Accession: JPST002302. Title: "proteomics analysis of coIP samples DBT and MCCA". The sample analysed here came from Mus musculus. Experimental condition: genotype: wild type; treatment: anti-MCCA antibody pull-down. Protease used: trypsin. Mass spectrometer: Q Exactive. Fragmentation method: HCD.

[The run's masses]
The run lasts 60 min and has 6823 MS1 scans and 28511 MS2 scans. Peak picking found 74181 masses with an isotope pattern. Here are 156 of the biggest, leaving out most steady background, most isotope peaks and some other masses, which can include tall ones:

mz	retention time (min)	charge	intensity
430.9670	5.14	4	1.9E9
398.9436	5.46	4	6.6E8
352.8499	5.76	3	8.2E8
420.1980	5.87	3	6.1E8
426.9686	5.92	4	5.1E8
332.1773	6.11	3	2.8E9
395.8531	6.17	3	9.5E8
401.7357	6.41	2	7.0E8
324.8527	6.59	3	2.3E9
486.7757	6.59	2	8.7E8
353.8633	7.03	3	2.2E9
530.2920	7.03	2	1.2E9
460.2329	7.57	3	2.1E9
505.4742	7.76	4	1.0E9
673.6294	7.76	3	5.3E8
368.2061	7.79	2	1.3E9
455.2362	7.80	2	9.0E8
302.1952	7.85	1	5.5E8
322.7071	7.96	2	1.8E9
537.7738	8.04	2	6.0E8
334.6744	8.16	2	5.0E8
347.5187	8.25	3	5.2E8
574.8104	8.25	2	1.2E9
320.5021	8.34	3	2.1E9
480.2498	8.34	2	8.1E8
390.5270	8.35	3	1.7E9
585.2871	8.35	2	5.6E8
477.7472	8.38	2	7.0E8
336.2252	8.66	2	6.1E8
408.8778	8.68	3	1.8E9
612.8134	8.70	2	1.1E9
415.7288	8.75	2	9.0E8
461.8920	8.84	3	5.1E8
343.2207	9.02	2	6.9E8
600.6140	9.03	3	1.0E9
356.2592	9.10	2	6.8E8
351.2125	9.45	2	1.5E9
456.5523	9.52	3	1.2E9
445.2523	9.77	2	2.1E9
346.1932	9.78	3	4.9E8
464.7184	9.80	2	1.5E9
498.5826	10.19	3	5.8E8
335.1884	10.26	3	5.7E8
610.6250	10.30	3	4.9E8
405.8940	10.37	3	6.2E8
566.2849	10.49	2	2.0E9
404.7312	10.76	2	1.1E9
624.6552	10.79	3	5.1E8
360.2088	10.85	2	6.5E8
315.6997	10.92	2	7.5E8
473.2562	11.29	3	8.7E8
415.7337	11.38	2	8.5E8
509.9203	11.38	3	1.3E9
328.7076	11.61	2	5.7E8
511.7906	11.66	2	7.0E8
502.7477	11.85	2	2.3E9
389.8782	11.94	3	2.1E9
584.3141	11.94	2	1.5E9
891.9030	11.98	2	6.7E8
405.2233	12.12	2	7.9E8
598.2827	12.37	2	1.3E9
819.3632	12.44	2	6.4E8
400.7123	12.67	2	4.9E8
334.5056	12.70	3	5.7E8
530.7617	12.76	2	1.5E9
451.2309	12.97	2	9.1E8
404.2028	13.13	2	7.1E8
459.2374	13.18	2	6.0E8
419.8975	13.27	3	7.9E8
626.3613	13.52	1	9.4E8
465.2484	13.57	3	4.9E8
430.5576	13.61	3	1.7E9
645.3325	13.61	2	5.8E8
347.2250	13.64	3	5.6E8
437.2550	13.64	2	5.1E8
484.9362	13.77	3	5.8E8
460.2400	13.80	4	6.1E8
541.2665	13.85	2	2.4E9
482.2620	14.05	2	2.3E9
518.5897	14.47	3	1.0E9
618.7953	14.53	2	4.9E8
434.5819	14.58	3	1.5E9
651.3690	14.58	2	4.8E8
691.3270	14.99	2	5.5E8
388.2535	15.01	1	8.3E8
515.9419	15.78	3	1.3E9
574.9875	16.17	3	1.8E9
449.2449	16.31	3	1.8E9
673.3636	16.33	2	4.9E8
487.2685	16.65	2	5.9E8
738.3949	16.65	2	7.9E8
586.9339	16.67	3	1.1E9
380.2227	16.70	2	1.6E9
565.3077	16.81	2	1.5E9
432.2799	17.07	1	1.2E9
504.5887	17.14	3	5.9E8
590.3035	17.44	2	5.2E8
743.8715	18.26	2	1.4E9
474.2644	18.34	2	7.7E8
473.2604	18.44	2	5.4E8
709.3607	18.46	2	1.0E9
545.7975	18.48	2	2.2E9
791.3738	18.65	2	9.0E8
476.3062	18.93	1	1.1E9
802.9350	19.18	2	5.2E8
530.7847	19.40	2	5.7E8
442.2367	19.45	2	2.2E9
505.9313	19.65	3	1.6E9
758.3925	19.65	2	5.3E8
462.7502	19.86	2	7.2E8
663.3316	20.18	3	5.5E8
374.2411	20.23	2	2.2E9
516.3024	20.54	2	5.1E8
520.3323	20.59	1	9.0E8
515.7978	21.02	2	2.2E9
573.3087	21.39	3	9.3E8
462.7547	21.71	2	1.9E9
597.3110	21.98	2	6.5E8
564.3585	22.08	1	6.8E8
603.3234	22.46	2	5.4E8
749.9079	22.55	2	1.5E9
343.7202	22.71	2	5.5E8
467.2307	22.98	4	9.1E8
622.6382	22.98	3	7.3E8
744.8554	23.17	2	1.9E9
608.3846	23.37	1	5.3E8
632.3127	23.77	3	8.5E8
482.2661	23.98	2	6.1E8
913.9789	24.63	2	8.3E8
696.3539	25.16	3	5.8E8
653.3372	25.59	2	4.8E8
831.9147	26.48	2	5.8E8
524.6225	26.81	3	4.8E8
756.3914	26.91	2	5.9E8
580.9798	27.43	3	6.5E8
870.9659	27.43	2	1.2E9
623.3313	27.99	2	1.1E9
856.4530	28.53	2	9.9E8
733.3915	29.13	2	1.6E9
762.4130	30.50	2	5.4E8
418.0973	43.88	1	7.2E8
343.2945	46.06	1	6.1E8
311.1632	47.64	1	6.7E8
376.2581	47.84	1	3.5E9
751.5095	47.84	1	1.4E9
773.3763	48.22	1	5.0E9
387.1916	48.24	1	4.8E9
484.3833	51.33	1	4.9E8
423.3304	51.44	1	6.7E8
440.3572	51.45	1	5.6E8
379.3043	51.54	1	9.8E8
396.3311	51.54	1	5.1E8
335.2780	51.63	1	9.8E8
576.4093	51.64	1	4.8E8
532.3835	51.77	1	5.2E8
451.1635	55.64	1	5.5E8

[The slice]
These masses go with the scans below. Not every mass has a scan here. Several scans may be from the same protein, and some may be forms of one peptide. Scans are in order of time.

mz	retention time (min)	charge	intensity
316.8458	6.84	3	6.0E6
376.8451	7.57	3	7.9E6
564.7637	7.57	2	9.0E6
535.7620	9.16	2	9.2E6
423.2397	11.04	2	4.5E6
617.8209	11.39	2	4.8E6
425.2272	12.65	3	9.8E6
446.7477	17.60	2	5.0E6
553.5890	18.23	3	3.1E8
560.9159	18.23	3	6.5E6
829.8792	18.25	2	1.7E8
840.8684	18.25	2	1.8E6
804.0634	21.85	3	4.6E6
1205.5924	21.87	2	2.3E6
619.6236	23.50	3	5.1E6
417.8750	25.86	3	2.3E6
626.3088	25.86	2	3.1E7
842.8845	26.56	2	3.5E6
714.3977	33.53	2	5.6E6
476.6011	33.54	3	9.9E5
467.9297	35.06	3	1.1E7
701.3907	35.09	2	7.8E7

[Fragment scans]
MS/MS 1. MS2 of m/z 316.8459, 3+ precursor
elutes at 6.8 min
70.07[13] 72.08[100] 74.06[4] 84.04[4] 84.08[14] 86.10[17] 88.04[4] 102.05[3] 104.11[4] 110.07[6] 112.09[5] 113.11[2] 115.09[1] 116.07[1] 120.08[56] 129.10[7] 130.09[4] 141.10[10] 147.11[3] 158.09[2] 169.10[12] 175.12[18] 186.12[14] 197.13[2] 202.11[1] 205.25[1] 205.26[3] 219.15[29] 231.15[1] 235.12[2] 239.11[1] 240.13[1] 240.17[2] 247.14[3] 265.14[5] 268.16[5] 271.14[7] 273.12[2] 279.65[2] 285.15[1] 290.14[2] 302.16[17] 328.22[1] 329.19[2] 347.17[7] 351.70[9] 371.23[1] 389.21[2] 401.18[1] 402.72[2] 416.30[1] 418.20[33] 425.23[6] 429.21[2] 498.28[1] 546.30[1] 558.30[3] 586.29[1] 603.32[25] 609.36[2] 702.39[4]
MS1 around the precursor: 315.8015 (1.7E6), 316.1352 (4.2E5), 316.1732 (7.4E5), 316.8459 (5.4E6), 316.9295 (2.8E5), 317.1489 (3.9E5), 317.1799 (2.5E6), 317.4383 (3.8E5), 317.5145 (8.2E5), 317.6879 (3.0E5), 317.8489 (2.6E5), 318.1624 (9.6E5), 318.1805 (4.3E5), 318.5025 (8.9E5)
Top hit: VFVK[Carbamidomethyl]AGDR 90%
Source protein: Methylcrotonoyl-CoA carboxylase subunit alpha, mitochondrial (Mccc1, Q99MR8)
Peak assignments: 175.12 = y1 | 290.14 = y2 | 347.17 = y3 | 418.20 = y4 | 603.32 = y5 | 302.16 = y5(2+) | 702.39 = y6 | 351.70 = y6(2+) | 425.23 = y7(2+) | 247.14 = b2 | 158.09 = y1-NH3 | 273.12 = y2-NH3 | 401.18 = y4-NH3 | 586.29 = y5-NH3 | 219.15 = a2 | 429.21 = K[Carbamidomethyl]AGD internal | 72.08 = immonium V | 88.04 = immonium D | 112.09 = immonium R-NH3 | 120.08 = immonium F

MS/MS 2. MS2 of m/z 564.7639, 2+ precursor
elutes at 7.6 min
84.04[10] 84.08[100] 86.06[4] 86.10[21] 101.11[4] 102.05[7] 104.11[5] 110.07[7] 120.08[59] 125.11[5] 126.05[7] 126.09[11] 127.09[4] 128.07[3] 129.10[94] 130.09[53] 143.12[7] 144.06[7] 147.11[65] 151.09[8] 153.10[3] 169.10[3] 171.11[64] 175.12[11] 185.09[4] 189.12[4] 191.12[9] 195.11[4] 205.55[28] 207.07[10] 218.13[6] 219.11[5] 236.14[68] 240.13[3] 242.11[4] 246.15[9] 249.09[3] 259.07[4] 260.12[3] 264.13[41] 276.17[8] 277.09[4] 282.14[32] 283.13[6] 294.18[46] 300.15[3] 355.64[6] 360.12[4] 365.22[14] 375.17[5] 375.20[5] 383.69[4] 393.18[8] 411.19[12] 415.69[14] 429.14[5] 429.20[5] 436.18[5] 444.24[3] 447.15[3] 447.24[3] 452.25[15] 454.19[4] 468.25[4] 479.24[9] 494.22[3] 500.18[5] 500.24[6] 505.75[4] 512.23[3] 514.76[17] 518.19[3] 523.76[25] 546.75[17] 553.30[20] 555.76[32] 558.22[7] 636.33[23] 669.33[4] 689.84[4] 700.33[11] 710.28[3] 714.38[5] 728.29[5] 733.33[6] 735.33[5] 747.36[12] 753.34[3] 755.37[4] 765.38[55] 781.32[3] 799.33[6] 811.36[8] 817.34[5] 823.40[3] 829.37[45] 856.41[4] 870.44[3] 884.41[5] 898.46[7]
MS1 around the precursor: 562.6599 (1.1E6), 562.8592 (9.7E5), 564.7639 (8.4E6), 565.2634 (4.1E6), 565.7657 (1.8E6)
Top hit: [Acetyl]-EKEM[Oxidation]TSAFK 85%
Source protein: Methylcrotonoyl-CoA carboxylase subunit alpha, mitochondrial (Mccc1, Q99MR8)
Peak assignments: 147.11 = y1 | 294.18 = y2 | 365.22 = y3 | 452.25 = y4 | 553.30 = y5 | 700.33 = y6 | 829.37 = y7 | 479.24 = y8(2+) | 300.15 = b2 | 429.20 = b3 | 129.10 = y1-H2O | 130.09 = y1-NH3 | 276.17 = y2-H2O | 636.33 = y6-CH4SO | 765.38 = y7-CH4SO | 811.36 = y7-H2O | 447.24 = y8-CH4SO(2+) | 282.14 = b2-H2O | 283.13 = b2-NH3 | 411.19 = b3-H2O | 512.23 = b4-CH4SO | 558.22 = b4-H2O | 817.34 = b7-H2O | 144.06 = a1 | 555.76 = prec-H2O(2+) | 242.11 = TSA-H2O internal | 260.12 = TSA internal | 84.04 = immonium E-H2O | 84.08 = immonium K-NH3 | 101.11 = immonium K | 102.05 = immonium E | 120.08 = immonium F

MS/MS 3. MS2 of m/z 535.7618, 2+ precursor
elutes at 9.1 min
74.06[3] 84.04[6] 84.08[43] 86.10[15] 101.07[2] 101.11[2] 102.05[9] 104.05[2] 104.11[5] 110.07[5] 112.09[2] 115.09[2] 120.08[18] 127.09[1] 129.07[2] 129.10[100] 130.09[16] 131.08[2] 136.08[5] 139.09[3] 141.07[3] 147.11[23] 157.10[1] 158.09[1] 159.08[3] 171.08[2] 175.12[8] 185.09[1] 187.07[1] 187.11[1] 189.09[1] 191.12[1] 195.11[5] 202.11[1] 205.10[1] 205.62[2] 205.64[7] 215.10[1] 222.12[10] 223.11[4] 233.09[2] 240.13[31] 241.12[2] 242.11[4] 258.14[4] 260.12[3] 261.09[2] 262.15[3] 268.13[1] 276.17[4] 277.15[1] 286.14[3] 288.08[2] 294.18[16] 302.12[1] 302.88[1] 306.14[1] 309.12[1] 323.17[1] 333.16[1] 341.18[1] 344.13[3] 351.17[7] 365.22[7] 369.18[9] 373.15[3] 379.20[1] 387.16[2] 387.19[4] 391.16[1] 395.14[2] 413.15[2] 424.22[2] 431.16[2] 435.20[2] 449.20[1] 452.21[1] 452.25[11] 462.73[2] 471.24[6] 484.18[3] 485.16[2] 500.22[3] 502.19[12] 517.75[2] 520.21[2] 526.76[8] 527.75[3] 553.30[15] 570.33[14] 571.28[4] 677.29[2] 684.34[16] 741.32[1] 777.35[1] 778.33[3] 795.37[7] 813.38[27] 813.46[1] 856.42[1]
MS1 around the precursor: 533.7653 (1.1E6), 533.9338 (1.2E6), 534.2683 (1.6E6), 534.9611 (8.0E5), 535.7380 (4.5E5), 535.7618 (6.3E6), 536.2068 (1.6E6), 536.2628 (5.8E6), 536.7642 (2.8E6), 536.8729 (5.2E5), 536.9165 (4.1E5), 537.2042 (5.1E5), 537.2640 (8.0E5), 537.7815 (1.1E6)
Relative to scan 2, the neutral mass is about 58.00 Da lighter. Recurring here: that scan's y1, y2, y3, y4 and y5.
Top hit: EKEMTSAFK 99%
Source protein: Methylcrotonoyl-CoA carboxylase subunit alpha, mitochondrial (Mccc1, Q99MR8)
Peak assignments: 147.11 = y1 | 294.18 = y2 | 365.22 = y3 | 452.25 = y4 | 553.30 = y5 | 277.15 = y5(2+) | 684.34 = y6 | 813.38 = y7 | 471.24 = y8(2+) | 258.14 = b2 | 387.19 = b3 | 129.10 = y1-H2O | 130.09 = y1-NH3 | 276.17 = y2-H2O | 795.37 = y7-H2O | 462.73 = y8-NH3(2+) | 240.13 = b2-H2O | 241.12 = b2-NH3 | 369.18 = b3-H2O | 500.22 = b4-H2O | 102.05 = a1 | 526.76 = prec-H2O(2+) | 242.11 = TSA-H2O internal | 260.12 = TSA internal | 306.14 = SAF internal | 391.16 = MTSA internal | 74.06 = immonium T | 84.04 = immonium E-H2O | 84.08 = immonium K-NH3 | 101.11 = immonium K | 104.05 = immonium M | 120.08 = immonium F

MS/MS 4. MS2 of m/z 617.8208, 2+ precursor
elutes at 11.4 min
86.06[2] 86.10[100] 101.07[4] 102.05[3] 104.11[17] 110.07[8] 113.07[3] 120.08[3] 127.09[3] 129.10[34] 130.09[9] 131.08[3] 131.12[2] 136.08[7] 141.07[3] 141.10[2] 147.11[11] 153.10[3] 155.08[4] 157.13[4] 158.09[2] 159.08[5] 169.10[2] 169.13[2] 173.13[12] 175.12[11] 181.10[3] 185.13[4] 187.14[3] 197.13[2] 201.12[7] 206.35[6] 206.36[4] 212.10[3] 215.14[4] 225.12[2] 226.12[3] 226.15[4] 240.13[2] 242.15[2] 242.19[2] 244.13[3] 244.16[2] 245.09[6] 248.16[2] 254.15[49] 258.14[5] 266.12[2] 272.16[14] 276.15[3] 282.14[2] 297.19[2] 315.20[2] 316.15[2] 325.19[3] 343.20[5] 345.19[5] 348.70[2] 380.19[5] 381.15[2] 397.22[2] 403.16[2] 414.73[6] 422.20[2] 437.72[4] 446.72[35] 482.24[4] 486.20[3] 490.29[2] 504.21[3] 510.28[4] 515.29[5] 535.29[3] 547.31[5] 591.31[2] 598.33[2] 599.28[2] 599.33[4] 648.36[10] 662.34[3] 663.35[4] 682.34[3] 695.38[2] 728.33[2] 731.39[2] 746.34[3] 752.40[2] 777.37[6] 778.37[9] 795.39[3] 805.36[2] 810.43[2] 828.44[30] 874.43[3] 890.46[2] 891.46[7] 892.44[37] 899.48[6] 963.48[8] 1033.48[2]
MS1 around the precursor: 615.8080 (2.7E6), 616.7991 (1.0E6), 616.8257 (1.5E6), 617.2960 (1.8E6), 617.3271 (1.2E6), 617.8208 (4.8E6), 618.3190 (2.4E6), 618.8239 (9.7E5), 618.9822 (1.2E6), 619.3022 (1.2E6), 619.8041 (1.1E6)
Top hit: GTIAPM[Oxidation]TGTIEK 99%
Source protein: Methylcrotonoyl-CoA carboxylase subunit alpha, mitochondrial (Mccc1, Q99MR8)
Peak assignments: 147.11 = y1 | 276.15 = y2 | 490.29 = y4 | 547.31 = y5 | 648.36 = y6 | 795.39 = y7 | 892.44 = y8 | 446.72 = y8(2+) | 963.48 = y9 | 482.24 = y9(2+) | 159.08 = b2 | 272.16 = b3 | 343.20 = b4 | 129.10 = y1-H2O | 130.09 = y1-NH3 | 258.14 = y2-H2O | 731.39 = y7-CH4SO | 828.44 = y8-CH4SO | 874.43 = y8-H2O | 414.73 = y8-CH4SO(2+) | 437.72 = y8-H2O(2+) | 899.48 = y9-CH4SO | 141.07 = b2-H2O | 254.15 = b3-H2O | 325.19 = b4-H2O | 131.08 = a2 | 244.16 = a3 | 315.20 = a4 | 141.10 = AP-CO internal | 157.13 = IA-CO internal | 169.10 = AP internal | 185.13 = IA internal | 187.14 = TI-CO internal | 197.13 = TI-H2O internal | 215.14 = TI internal | 245.09 = PM[Oxidation] internal | 403.16 = PM[Oxidation]TG internal | 504.21 = PM[Oxidation]TGT internal | 86.10 = immonium L/I | 102.05 = immonium E

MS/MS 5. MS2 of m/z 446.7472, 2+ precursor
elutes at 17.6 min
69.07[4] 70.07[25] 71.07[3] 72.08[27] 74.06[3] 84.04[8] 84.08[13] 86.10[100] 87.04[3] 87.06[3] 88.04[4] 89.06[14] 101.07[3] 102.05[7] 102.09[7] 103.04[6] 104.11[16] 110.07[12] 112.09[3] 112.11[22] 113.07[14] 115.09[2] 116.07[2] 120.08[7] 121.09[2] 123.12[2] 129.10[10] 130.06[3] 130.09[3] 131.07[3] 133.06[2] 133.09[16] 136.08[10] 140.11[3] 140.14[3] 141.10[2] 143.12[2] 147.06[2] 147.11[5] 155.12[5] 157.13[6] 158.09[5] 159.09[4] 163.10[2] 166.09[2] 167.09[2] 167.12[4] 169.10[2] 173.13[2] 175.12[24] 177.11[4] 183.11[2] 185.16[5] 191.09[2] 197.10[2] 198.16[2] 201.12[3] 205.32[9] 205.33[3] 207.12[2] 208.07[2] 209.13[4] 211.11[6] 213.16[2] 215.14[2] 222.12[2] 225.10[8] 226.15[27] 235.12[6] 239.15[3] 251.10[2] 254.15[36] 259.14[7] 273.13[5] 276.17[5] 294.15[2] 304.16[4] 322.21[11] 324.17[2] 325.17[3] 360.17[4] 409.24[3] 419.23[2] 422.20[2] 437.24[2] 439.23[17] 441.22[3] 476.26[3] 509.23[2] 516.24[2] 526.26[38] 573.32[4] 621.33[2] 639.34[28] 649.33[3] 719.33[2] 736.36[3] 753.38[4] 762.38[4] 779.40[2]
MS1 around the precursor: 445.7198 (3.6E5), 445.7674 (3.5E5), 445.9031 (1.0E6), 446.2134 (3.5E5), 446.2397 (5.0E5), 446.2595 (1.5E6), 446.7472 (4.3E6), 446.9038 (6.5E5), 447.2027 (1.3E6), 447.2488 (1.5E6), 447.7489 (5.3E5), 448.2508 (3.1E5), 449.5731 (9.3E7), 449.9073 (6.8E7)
Top hit: [Delta:H(2)C(2)]-LNISYTR 90%
Source protein: Methylcrotonoyl-CoA carboxylase subunit alpha, mitochondrial (Mccc1, Q99MR8)
Peak assignments: 175.12 = y1 | 276.17 = y2 | 439.23 = y3 | 526.26 = y4 | 639.34 = y5 | 753.38 = y6 | 140.11 = b1 | 254.15 = b2 | 158.09 = y1-NH3 | 259.14 = y2-NH3 | 422.20 = y3-NH3 | 509.23 = y4-NH3 | 621.33 = y5-H2O | 736.36 = y6-NH3 | 437.24 = b4-NH3 | 112.11 = a1 | 226.15 = a2 | 173.13 = IS-CO internal | 183.11 = IS-H2O internal | 201.12 = IS internal | 251.10 = SY internal | 74.06 = immonium T | 86.10 = immonium L/I | 87.06 = immonium N | 112.09 = immonium R-NH3 | 136.08 = immonium Y

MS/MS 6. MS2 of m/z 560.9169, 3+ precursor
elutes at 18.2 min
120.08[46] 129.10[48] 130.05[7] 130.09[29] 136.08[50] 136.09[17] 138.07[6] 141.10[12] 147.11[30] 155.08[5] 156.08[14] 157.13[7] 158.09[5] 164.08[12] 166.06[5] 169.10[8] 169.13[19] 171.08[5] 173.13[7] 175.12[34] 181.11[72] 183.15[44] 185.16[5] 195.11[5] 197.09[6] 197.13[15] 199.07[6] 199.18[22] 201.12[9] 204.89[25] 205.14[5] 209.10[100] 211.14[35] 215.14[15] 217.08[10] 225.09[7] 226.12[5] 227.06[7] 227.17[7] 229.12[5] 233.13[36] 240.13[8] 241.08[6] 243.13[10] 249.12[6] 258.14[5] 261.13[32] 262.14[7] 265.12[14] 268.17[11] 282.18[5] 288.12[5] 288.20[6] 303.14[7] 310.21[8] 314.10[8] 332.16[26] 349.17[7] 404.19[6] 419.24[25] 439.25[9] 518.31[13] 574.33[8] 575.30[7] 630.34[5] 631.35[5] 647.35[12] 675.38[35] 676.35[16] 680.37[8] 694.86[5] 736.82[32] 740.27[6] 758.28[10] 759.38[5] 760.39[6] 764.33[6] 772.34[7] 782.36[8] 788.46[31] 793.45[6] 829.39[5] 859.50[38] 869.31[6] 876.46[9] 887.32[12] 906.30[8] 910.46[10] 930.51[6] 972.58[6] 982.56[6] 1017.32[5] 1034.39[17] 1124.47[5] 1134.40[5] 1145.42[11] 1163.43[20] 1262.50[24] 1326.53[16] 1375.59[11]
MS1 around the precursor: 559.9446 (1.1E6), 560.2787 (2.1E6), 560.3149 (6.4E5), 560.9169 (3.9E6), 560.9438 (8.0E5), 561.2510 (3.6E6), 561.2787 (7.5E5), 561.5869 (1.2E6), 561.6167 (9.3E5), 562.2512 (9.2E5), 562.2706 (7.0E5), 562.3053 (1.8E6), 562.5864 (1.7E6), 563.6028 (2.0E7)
Top hit: HAPLVEFEEEESDK plus a sodium ion in place of a proton (+21.982 Da), site not determined 90%
Source protein: Methylcrotonoyl-CoA carboxylase subunit alpha, mitochondrial (Mccc1, Q99MR8)
Peak assignments: 147.11 = y1 | 262.14 = y2 | 349.17 = y3 | 758.28 = y6 | 887.32 = y7 | 1034.39 = y8 | 1163.43 = y9 | 1262.50 = y10 | 1375.59 = y11 | 736.82 = y12(2+) | 772.34 = y13(2+) | 209.10 = b2 | 419.24 = b4 | 518.31 = b5 | 647.35 = b6 | 129.10 = y1-H2O | 130.09 = y1-NH3 | 740.27 = y6-H2O | 869.31 = y7-H2O | 1145.42 = y9-H2O | 181.11 = a2 | 282.18 = APL internal | 310.21 = PLV internal | 439.25 = PLVE internal | 120.08 = immonium F

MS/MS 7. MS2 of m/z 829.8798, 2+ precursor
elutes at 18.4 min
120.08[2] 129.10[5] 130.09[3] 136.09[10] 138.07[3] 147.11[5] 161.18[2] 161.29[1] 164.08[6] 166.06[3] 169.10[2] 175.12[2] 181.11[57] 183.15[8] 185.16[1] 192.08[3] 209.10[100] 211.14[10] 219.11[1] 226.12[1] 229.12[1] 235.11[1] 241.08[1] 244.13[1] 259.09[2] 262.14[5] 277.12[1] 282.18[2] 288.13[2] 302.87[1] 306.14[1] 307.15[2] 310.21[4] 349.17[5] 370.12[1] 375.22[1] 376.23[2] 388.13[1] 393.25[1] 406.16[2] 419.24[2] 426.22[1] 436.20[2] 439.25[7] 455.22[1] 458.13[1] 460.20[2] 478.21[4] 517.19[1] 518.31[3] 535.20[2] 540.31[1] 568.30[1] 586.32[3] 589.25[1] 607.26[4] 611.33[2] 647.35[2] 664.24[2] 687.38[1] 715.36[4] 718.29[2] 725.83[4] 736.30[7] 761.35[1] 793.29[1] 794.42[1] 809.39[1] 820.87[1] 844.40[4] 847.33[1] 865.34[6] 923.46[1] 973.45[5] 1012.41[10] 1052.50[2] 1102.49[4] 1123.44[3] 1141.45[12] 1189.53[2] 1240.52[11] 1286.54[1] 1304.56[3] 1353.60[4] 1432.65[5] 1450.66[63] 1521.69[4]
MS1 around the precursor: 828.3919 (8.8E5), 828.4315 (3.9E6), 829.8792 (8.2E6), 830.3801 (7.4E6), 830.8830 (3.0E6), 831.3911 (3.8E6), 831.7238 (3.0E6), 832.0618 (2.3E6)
Relative to scan 6, the neutral mass is about 21.98 Da lighter. Shared peaks include that scan's b2, b4, b5, b6, y1, y2 and y3. Shifted by that mass: that scan's y6 to 736.30, y7 to 865.34, y8 to 1012.41, y9 to 1141.45, y10 to 1240.52.
Top hit: HAPLVEFEEEESDK 99%
Source protein: Methylcrotonoyl-CoA carboxylase subunit alpha, mitochondrial (Mccc1, Q99MR8)
Peak assignments: 147.11 = y1 | 262.14 = y2 | 349.17 = y3 | 478.21 = y4 | 607.26 = y5 | 736.30 = y6 | 865.34 = y7 | 1012.41 = y8 | 1141.45 = y9 | 1240.52 = y10 | 1353.60 = y11 | 1450.66 = y12 | 725.83 = y12(2+) | 1521.69 = y13 | 761.35 = y13(2+) | 209.10 = b2 | 419.24 = b4 | 518.31 = b5 | 647.35 = b6 | 794.42 = b7 | 923.46 = b8 | 1052.50 = b9 | 129.10 = y1-H2O | 130.09 = y1-NH3 | 244.13 = y2-H2O | 460.20 = y4-H2O | 589.25 = y5-H2O | 718.29 = y6-H2O | 847.33 = y7-H2O | 1123.44 = y9-H2O | 1432.65 = y12-H2O | 181.11 = a2 | 820.87 = prec-H2O(2+) | 169.10 = AP internal | 183.15 = PL-CO internal | 211.14 = PL internal | 229.12 = VE internal | 241.08 = EE-H2O internal | 259.09 = EE internal | 277.12 = EF internal | 282.18 = APL internal | 310.21 = PLV internal | 370.12 = EEE-H2O internal | 388.13 = EEE internal | 406.16 = EFE internal | 439.25 = PLVE internal | 535.20 = EFEE internal | 586.32 = PLVEF internal | 715.36 = PLVEFE internal | 120.08 = immonium F

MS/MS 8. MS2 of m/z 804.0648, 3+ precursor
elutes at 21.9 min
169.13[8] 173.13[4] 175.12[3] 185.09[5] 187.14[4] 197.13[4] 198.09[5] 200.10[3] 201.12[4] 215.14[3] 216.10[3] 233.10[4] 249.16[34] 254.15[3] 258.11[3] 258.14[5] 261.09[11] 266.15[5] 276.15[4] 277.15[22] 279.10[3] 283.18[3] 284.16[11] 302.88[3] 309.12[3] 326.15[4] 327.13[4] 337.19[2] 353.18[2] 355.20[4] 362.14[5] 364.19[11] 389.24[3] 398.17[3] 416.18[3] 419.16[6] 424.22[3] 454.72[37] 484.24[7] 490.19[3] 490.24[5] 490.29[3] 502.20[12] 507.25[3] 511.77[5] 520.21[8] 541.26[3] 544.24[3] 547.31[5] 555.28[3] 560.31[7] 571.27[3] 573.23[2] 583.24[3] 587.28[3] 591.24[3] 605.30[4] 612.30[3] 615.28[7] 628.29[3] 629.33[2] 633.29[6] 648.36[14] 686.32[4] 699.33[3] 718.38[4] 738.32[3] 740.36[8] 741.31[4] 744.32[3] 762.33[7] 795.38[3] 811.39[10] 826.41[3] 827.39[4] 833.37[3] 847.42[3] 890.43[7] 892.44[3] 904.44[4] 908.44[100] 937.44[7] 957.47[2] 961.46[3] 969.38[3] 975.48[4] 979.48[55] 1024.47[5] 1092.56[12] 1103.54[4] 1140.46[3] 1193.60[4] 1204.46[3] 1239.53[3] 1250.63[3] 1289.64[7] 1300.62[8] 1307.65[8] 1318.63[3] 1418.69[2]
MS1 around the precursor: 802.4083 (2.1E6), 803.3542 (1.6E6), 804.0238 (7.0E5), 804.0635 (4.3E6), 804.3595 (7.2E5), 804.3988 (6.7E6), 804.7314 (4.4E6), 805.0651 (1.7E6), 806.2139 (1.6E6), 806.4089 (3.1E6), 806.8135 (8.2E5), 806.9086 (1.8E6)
Compared with scan 4, the neutral mass is about 1175.55 Da heavier. Shared peaks include that scan's y2, y4, y5 and y6.
Top hit: YLSPVSAEGAQGGTIAPM[Dioxidation]TGTIEK 90%
Source protein: Methylcrotonoyl-CoA carboxylase subunit alpha, mitochondrial (Mccc1, Q99MR8)
Peak assignments: 276.15 = y2 | 389.24 = y3 | 490.29 = y4 | 547.31 = y5 | 648.36 = y6 | 811.39 = y7 | 908.44 = y8 | 454.72 = y8(2+) | 979.48 = y9 | 490.24 = y9(2+) | 1092.56 = y10 | 1193.60 = y11 | 1250.63 = y12 | 1307.65 = y13 | 277.15 = b2 | 364.19 = b3 | 560.31 = b5 | 718.38 = b7 | 847.42 = b8 | 904.44 = b9 | 975.48 = b10 | 1103.54 = b11 | 1318.63 = b14 | 258.14 = y2-H2O | 890.43 = y8-H2O | 961.46 = y9-H2O | 1289.64 = y13-H2O | 1418.69 = y14-NH3 | 629.33 = b6-H2O | 957.47 = b10-H2O | 1300.62 = b14-H2O | 249.16 = a2 | 169.13 = PV-CO internal | 173.13 = LS-CO internal | 185.09 = SP internal | 187.14 = TI-CO internal | 197.13 = PV internal | 198.09 = GGT-H2O internal | 200.10 = AQ internal | 201.12 = LS internal | 215.14 = TI internal | 216.10 = GGT internal | 233.10 = PM[Dioxidation]-CO internal | 258.11 = AEG internal | 261.09 = PM[Dioxidation] internal | 266.15 = SPV-H2O internal | 284.16 = SPV internal | 355.20 = PVSA internal | 362.14 = PM[Dioxidation]T internal | 419.16 = PM[Dioxidation]TG internal | 484.24 = PVSAE internal | 520.21 = PM[Dioxidation]TGT internal | 541.26 = PVSAEG internal | 633.29 = PM[Dioxidation]TGTI internal

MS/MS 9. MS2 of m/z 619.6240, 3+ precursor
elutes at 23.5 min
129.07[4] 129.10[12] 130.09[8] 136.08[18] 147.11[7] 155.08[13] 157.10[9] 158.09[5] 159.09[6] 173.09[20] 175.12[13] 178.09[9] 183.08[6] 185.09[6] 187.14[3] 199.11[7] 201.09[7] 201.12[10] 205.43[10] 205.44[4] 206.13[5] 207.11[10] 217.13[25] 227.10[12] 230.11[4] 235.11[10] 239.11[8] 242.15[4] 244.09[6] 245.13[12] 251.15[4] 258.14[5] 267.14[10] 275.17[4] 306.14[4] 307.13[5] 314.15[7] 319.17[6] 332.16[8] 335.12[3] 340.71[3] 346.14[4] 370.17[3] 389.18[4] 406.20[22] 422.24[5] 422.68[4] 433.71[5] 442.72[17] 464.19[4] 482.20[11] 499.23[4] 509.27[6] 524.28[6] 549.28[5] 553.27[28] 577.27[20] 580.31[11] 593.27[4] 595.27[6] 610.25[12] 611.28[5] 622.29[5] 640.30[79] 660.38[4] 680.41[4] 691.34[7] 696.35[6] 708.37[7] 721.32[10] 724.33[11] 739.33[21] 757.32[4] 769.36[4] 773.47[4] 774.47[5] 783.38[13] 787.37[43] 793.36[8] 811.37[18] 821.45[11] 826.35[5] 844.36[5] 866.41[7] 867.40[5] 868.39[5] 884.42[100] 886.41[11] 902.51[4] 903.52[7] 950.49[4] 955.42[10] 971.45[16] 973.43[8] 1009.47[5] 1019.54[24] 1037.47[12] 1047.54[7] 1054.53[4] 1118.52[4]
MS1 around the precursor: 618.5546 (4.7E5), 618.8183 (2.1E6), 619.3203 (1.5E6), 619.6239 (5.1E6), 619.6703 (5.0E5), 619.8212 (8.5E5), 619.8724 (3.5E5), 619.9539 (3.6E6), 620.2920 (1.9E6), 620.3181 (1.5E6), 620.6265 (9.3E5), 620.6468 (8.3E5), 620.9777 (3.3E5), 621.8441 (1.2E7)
Top hit: LH[Oxidation]TQDQFSPFSFSSGR 70%
Source protein: Methylcrotonoyl-CoA carboxylase subunit alpha, mitochondrial (Mccc1, Q99MR8), if the peptide is right
Peak assignments: 175.12 = y1 | 319.17 = y3 | 406.20 = y4 | 553.27 = y5 | 640.30 = y6 | 787.37 = y7 | 884.42 = y8 | 442.72 = y8(2+) | 971.45 = y9 | 1118.52 = y10 | 267.14 = b2 | 611.28 = b5 | 306.14 = b5(2+) | 739.33 = b6 | 370.17 = b6(2+) | 886.41 = b7 | 973.43 = b8 | 158.09 = y1-NH3 | 389.18 = y4-NH3 | 622.29 = y6-H2O | 769.36 = y7-H2O | 866.41 = y8-H2O | 867.40 = y8-NH3 | 433.71 = y8-H2O(2+) | 593.27 = b5-H2O | 721.32 = b6-H2O | 868.39 = b7-H2O | 955.42 = b8-H2O | 157.10 = SP-CO internal | 185.09 = SP internal | 207.11 = FS-CO internal | 217.13 = PF-CO internal | 230.11 = TQ internal | 235.11 = FS internal | 244.09 = QD internal | 245.13 = PF internal | 314.15 = FSP-H2O internal | 332.16 = FSP internal

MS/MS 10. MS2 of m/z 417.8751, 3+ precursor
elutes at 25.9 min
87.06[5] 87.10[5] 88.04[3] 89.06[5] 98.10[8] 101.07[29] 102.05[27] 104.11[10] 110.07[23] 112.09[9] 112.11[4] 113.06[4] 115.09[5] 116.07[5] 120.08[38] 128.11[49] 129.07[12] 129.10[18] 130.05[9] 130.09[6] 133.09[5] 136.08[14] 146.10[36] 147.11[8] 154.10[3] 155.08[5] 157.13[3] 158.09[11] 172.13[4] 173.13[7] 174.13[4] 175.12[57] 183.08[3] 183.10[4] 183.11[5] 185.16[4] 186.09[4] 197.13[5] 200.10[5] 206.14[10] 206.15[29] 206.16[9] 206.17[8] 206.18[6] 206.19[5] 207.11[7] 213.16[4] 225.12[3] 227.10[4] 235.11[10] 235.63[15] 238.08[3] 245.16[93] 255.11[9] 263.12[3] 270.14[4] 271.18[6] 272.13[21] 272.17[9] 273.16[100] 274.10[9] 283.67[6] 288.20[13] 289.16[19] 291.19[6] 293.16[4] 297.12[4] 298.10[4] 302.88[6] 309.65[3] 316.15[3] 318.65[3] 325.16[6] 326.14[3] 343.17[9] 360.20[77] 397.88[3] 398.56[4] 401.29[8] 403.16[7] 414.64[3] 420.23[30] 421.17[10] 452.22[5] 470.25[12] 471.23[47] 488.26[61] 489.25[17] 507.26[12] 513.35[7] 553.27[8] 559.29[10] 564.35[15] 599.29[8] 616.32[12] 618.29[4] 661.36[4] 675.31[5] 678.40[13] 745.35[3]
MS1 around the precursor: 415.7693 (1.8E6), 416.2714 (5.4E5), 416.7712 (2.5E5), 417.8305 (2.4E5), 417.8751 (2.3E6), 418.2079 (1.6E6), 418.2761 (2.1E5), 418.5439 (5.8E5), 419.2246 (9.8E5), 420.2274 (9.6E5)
Top hit: [Delta:H(2)C(2)]-VFFSEGAQANR 90%
Source protein: Methylcrotonoyl-CoA carboxylase subunit alpha, mitochondrial (Mccc1, Q99MR8)
Peak assignments: 175.12 = y1 | 289.16 = y2 | 360.20 = y3 | 488.26 = y4 | 559.29 = y5 | 616.32 = y6 | 745.35 = y7 | 273.16 = b2 | 420.23 = b3 | 507.26 = b4 | 158.09 = y1-NH3 | 272.13 = y2-NH3 | 343.17 = y3-NH3 | 470.25 = y4-H2O | 471.23 = y4-NH3 | 599.29 = y6-NH3 | 489.25 = b4-H2O | 618.29 = b5-H2O | 675.31 = b6-H2O | 98.10 = a1 | 245.16 = a2 | 129.07 = GA internal | 186.09 = AN internal | 200.10 = AQ internal | 207.11 = FS-CO internal | 235.11 = FS internal | 274.10 = SEG internal | 421.17 = FSEG internal | 87.06 = immonium N | 101.07 = immonium Q | 102.05 = immonium E | 112.09 = immonium R-NH3 | 120.08 = immonium F

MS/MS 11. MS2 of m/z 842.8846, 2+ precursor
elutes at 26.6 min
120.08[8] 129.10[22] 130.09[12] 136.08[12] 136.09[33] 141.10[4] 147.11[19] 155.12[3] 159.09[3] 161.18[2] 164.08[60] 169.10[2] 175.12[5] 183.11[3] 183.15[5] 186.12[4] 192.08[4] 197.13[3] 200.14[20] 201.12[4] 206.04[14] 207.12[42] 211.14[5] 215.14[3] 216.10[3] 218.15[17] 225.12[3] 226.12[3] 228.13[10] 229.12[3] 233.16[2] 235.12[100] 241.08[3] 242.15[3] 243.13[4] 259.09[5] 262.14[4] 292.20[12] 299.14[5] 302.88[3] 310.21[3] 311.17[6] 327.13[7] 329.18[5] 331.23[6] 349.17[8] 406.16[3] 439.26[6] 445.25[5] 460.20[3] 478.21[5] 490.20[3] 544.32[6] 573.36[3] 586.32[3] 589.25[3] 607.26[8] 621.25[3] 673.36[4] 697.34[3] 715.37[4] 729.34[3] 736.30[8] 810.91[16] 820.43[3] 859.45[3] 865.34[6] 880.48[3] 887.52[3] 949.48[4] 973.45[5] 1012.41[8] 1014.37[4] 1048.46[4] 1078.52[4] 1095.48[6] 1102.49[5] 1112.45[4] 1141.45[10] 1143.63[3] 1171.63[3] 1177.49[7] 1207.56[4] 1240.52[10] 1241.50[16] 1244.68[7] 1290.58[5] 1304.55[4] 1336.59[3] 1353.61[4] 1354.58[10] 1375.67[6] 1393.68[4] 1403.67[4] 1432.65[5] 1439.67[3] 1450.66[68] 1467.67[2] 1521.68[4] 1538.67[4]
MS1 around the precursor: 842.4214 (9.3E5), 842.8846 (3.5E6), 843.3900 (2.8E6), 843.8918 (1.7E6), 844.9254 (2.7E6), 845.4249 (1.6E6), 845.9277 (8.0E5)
Relative to scan 7, the neutral mass is about 26.01 Da heavier. The peaks in common include that scan's y6, y7, y8, y9, y10, y11, y12 and y13. Shifted by that mass: that scan's b2 to 235.12, b4 to 445.25, b5 to 544.32, b6 to 673.36, b7 to 820.43.
Top hit: [Delta:H(2)C(2)]-HAPLVEFEEEESDK 80%
Source protein: Methylcrotonoyl-CoA carboxylase subunit alpha, mitochondrial (Mccc1, Q99MR8), if the peptide is right
Peak assignments: 147.11 = y1 | 262.14 = y2 | 349.17 = y3 | 478.21 = y4 | 607.26 = y5 | 736.30 = y6 | 865.34 = y7 | 1012.41 = y8 | 1141.45 = y9 | 1240.52 = y10 | 1353.61 = y11 | 1450.66 = y12 | 1521.68 = y13 | 164.08 = b1 | 235.12 = b2 | 445.25 = b4 | 544.32 = b5 | 673.36 = b6 | 820.43 = b7 | 949.48 = b8 | 1078.52 = b9 | 1207.56 = b10 | 1336.59 = b11 | 129.10 = y1-H2O | 130.09 = y1-NH3 | 460.20 = y4-H2O | 589.25 = y5-H2O | 1432.65 = y12-H2O | 136.09 = a1 | 207.12 = a2 | 141.10 = AP-CO internal | 169.10 = AP internal | 183.15 = PL-CO internal | 201.12 = VE-CO internal | 211.14 = PL internal | 229.12 = VE internal | 241.08 = EE-H2O internal | 259.09 = EE internal | 310.21 = PLV internal | 406.16 = EFE internal | 439.26 = PLVE internal | 586.32 = PLVEF internal | 715.37 = PLVEFE internal | 120.08 = immonium F

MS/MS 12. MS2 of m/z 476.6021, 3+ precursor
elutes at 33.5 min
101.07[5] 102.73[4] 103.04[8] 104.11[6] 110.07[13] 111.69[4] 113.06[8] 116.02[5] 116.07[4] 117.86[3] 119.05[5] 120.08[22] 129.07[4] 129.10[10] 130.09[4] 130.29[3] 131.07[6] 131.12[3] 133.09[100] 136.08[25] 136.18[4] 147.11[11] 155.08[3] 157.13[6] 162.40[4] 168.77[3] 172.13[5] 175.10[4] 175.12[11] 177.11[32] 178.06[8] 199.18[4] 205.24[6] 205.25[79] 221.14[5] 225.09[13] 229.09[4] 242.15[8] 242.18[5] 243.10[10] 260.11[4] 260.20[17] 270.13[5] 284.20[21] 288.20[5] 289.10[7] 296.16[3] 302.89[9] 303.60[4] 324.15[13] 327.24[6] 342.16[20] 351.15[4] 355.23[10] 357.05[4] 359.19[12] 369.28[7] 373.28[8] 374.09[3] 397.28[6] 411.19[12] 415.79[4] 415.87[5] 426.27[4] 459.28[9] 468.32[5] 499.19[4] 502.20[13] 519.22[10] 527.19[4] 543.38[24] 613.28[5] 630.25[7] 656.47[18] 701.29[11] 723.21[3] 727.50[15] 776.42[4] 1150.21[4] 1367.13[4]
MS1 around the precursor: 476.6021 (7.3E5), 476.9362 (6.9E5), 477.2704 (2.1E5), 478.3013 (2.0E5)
Top hit: [Delta:H(2)C(2)]-ESVC[Carbamidomethyl]QAALGLILK 90%
Source protein: Methylcrotonoyl-CoA carboxylase subunit alpha, mitochondrial (Mccc1, Q99MR8)
Peak assignments: 147.11 = y1 | 260.20 = y2 | 373.28 = y3 | 543.38 = y5 | 656.47 = y6 | 727.50 = y7 | 243.10 = b2 | 342.16 = b3 | 502.20 = b4 | 630.25 = b5 | 701.29 = b6 | 129.10 = y1-H2O | 130.09 = y1-NH3 | 242.18 = y2-H2O | 225.09 = b2-H2O | 324.15 = b3-H2O | 242.15 = ALG internal | 284.20 = LGL internal | 355.23 = ALGL internal | 397.28 = LGLI internal | 101.07 = immonium Q

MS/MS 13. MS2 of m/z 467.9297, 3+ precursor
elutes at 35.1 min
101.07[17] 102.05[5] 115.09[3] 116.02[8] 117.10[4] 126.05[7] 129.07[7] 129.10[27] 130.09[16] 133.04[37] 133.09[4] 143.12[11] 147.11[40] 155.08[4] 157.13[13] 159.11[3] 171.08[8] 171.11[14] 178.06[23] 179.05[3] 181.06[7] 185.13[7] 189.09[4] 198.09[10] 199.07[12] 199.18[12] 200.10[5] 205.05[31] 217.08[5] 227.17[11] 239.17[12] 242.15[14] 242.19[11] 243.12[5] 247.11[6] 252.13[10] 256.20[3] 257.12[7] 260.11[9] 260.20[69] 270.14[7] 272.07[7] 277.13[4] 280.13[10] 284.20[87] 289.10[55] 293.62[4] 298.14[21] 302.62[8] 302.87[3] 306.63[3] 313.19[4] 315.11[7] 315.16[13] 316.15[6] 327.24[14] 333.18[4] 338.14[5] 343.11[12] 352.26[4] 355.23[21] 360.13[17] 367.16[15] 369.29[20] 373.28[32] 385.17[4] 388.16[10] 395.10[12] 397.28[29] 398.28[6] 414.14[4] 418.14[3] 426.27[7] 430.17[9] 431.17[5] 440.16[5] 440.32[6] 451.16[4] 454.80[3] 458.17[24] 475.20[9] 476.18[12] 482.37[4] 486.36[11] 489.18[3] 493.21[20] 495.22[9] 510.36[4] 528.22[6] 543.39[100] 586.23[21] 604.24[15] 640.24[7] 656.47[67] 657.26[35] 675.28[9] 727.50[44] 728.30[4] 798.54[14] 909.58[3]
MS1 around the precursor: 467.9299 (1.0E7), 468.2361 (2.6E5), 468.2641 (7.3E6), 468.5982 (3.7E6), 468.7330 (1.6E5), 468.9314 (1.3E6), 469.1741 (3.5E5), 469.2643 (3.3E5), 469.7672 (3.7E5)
Relative to scan 12, the neutral mass is about 26.02 Da lighter. The peaks in common include scan 12's y1, y2, y3, y5, y6 and y7. Shifted by that mass: that scan's b2 to 217.08, b3 to 316.15, b4 to 476.18, b5 to 604.24, b6 to 675.28.
Top hit: ESVC[Carbamidomethyl]QAALGLILK 99%
Source protein: Methylcrotonoyl-CoA carboxylase subunit alpha, mitochondrial (Mccc1, Q99MR8)
Peak assignments: 147.11 = y1 | 260.20 = y2 | 373.28 = y3 | 486.36 = y4 | 543.39 = y5 | 656.47 = y6 | 727.50 = y7 | 798.54 = y8 | 217.08 = b2 | 316.15 = b3 | 476.18 = b4 | 604.24 = b5 | 675.28 = b6 | 129.10 = y1-H2O | 130.09 = y1-NH3 | 242.19 = y2-H2O | 909.58 = y9-NH3 | 199.07 = b2-H2O | 298.14 = b3-H2O | 458.17 = b4-H2O | 586.23 = b5-H2O | 657.26 = b6-H2O | 728.30 = b7-H2O | 102.05 = a1 | 189.09 = a2 | 143.12 = LG-CO internal | 157.13 = AL-CO internal | 171.11 = LG internal | 185.13 = AL internal | 199.18 = LI-CO internal | 200.10 = QA internal | 227.17 = LI internal | 242.15 = ALG internal | 260.11 = VC[Carbamidomethyl] internal | 284.20 = LGL internal | 289.10 = C[Carbamidomethyl]Q internal | 313.19 = AALG internal | 355.23 = ALGL internal | 360.13 = C[Carbamidomethyl]QA internal | 388.16 = VC[Carbamidomethyl]Q internal | 397.28 = LGLI internal | 431.17 = C[Carbamidomethyl]QAA internal | 475.20 = SVC[Carbamidomethyl]Q internal | 101.07 = immonium Q | 133.04 = immonium C(cam)

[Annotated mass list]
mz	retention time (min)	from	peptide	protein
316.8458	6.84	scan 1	VFVK[Carbamidomethyl]AGDR	Mccc1
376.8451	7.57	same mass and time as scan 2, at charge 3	[Acetyl]-EKEM[Oxidation]TSAFK	Mccc1
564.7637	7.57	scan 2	[Acetyl]-EKEM[Oxidation]TSAFK	Mccc1
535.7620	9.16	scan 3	EKEMTSAFK	Mccc1
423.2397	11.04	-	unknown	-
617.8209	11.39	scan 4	GTIAPM[Oxidation]TGTIEK	Mccc1
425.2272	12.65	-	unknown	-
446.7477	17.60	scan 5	[Delta:H(2)C(2)]-LNISYTR	Mccc1
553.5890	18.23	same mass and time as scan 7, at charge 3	HAPLVEFEEEESDK	Mccc1
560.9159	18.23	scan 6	HAPLVEFEEEESDK with a sodium ion in place of a proton (+21.982 Da) (unlocalised)	Mccc1
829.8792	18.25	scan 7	HAPLVEFEEEESDK	Mccc1
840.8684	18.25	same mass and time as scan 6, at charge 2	HAPLVEFEEEESDK with a sodium ion in place of a proton (+21.982 Da); the site is not settled	Mccc1
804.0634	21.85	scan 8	YLSPVSAEGAQGGTIAPM[Dioxidation]TGTIEK	Mccc1
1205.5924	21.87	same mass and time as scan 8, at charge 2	YLSPVSAEGAQGGTIAPM[Dioxidation]TGTIEK	Mccc1
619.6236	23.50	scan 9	LH[Oxidation]TQDQFSPFSFSSGR (uncertain)	Mccc1, if the peptide is right
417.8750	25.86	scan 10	[Delta:H(2)C(2)]-VFFSEGAQANR	Mccc1
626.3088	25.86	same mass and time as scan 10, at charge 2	[Delta:H(2)C(2)]-VFFSEGAQANR	Mccc1
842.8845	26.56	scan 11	[Delta:H(2)C(2)]-HAPLVEFEEEESDK (uncertain)	Mccc1, if the peptide is right
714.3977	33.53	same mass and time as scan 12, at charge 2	[Delta:H(2)C(2)]-ESVC[Carbamidomethyl]QAALGLILK	Mccc1
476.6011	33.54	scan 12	[Delta:H(2)C(2)]-ESVC[Carbamidomethyl]QAALGLILK	Mccc1
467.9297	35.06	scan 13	ESVC[Carbamidomethyl]QAALGLILK	Mccc1
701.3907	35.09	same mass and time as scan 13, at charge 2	ESVC[Carbamidomethyl]QAALGLILK	Mccc1

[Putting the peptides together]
- Scans 1, 2, 3, 4, 5, 6, 7, 8, 10, 12 and 13: 8 peptides of Methylcrotonoyl-CoA carboxylase subunit alpha, mitochondrial (Mccc1, Q99MR8). These scans cover residues 502-523, 541-547, 632-663 and 693-717 of its 717 residues. Scans 9 and 11 may belong here too.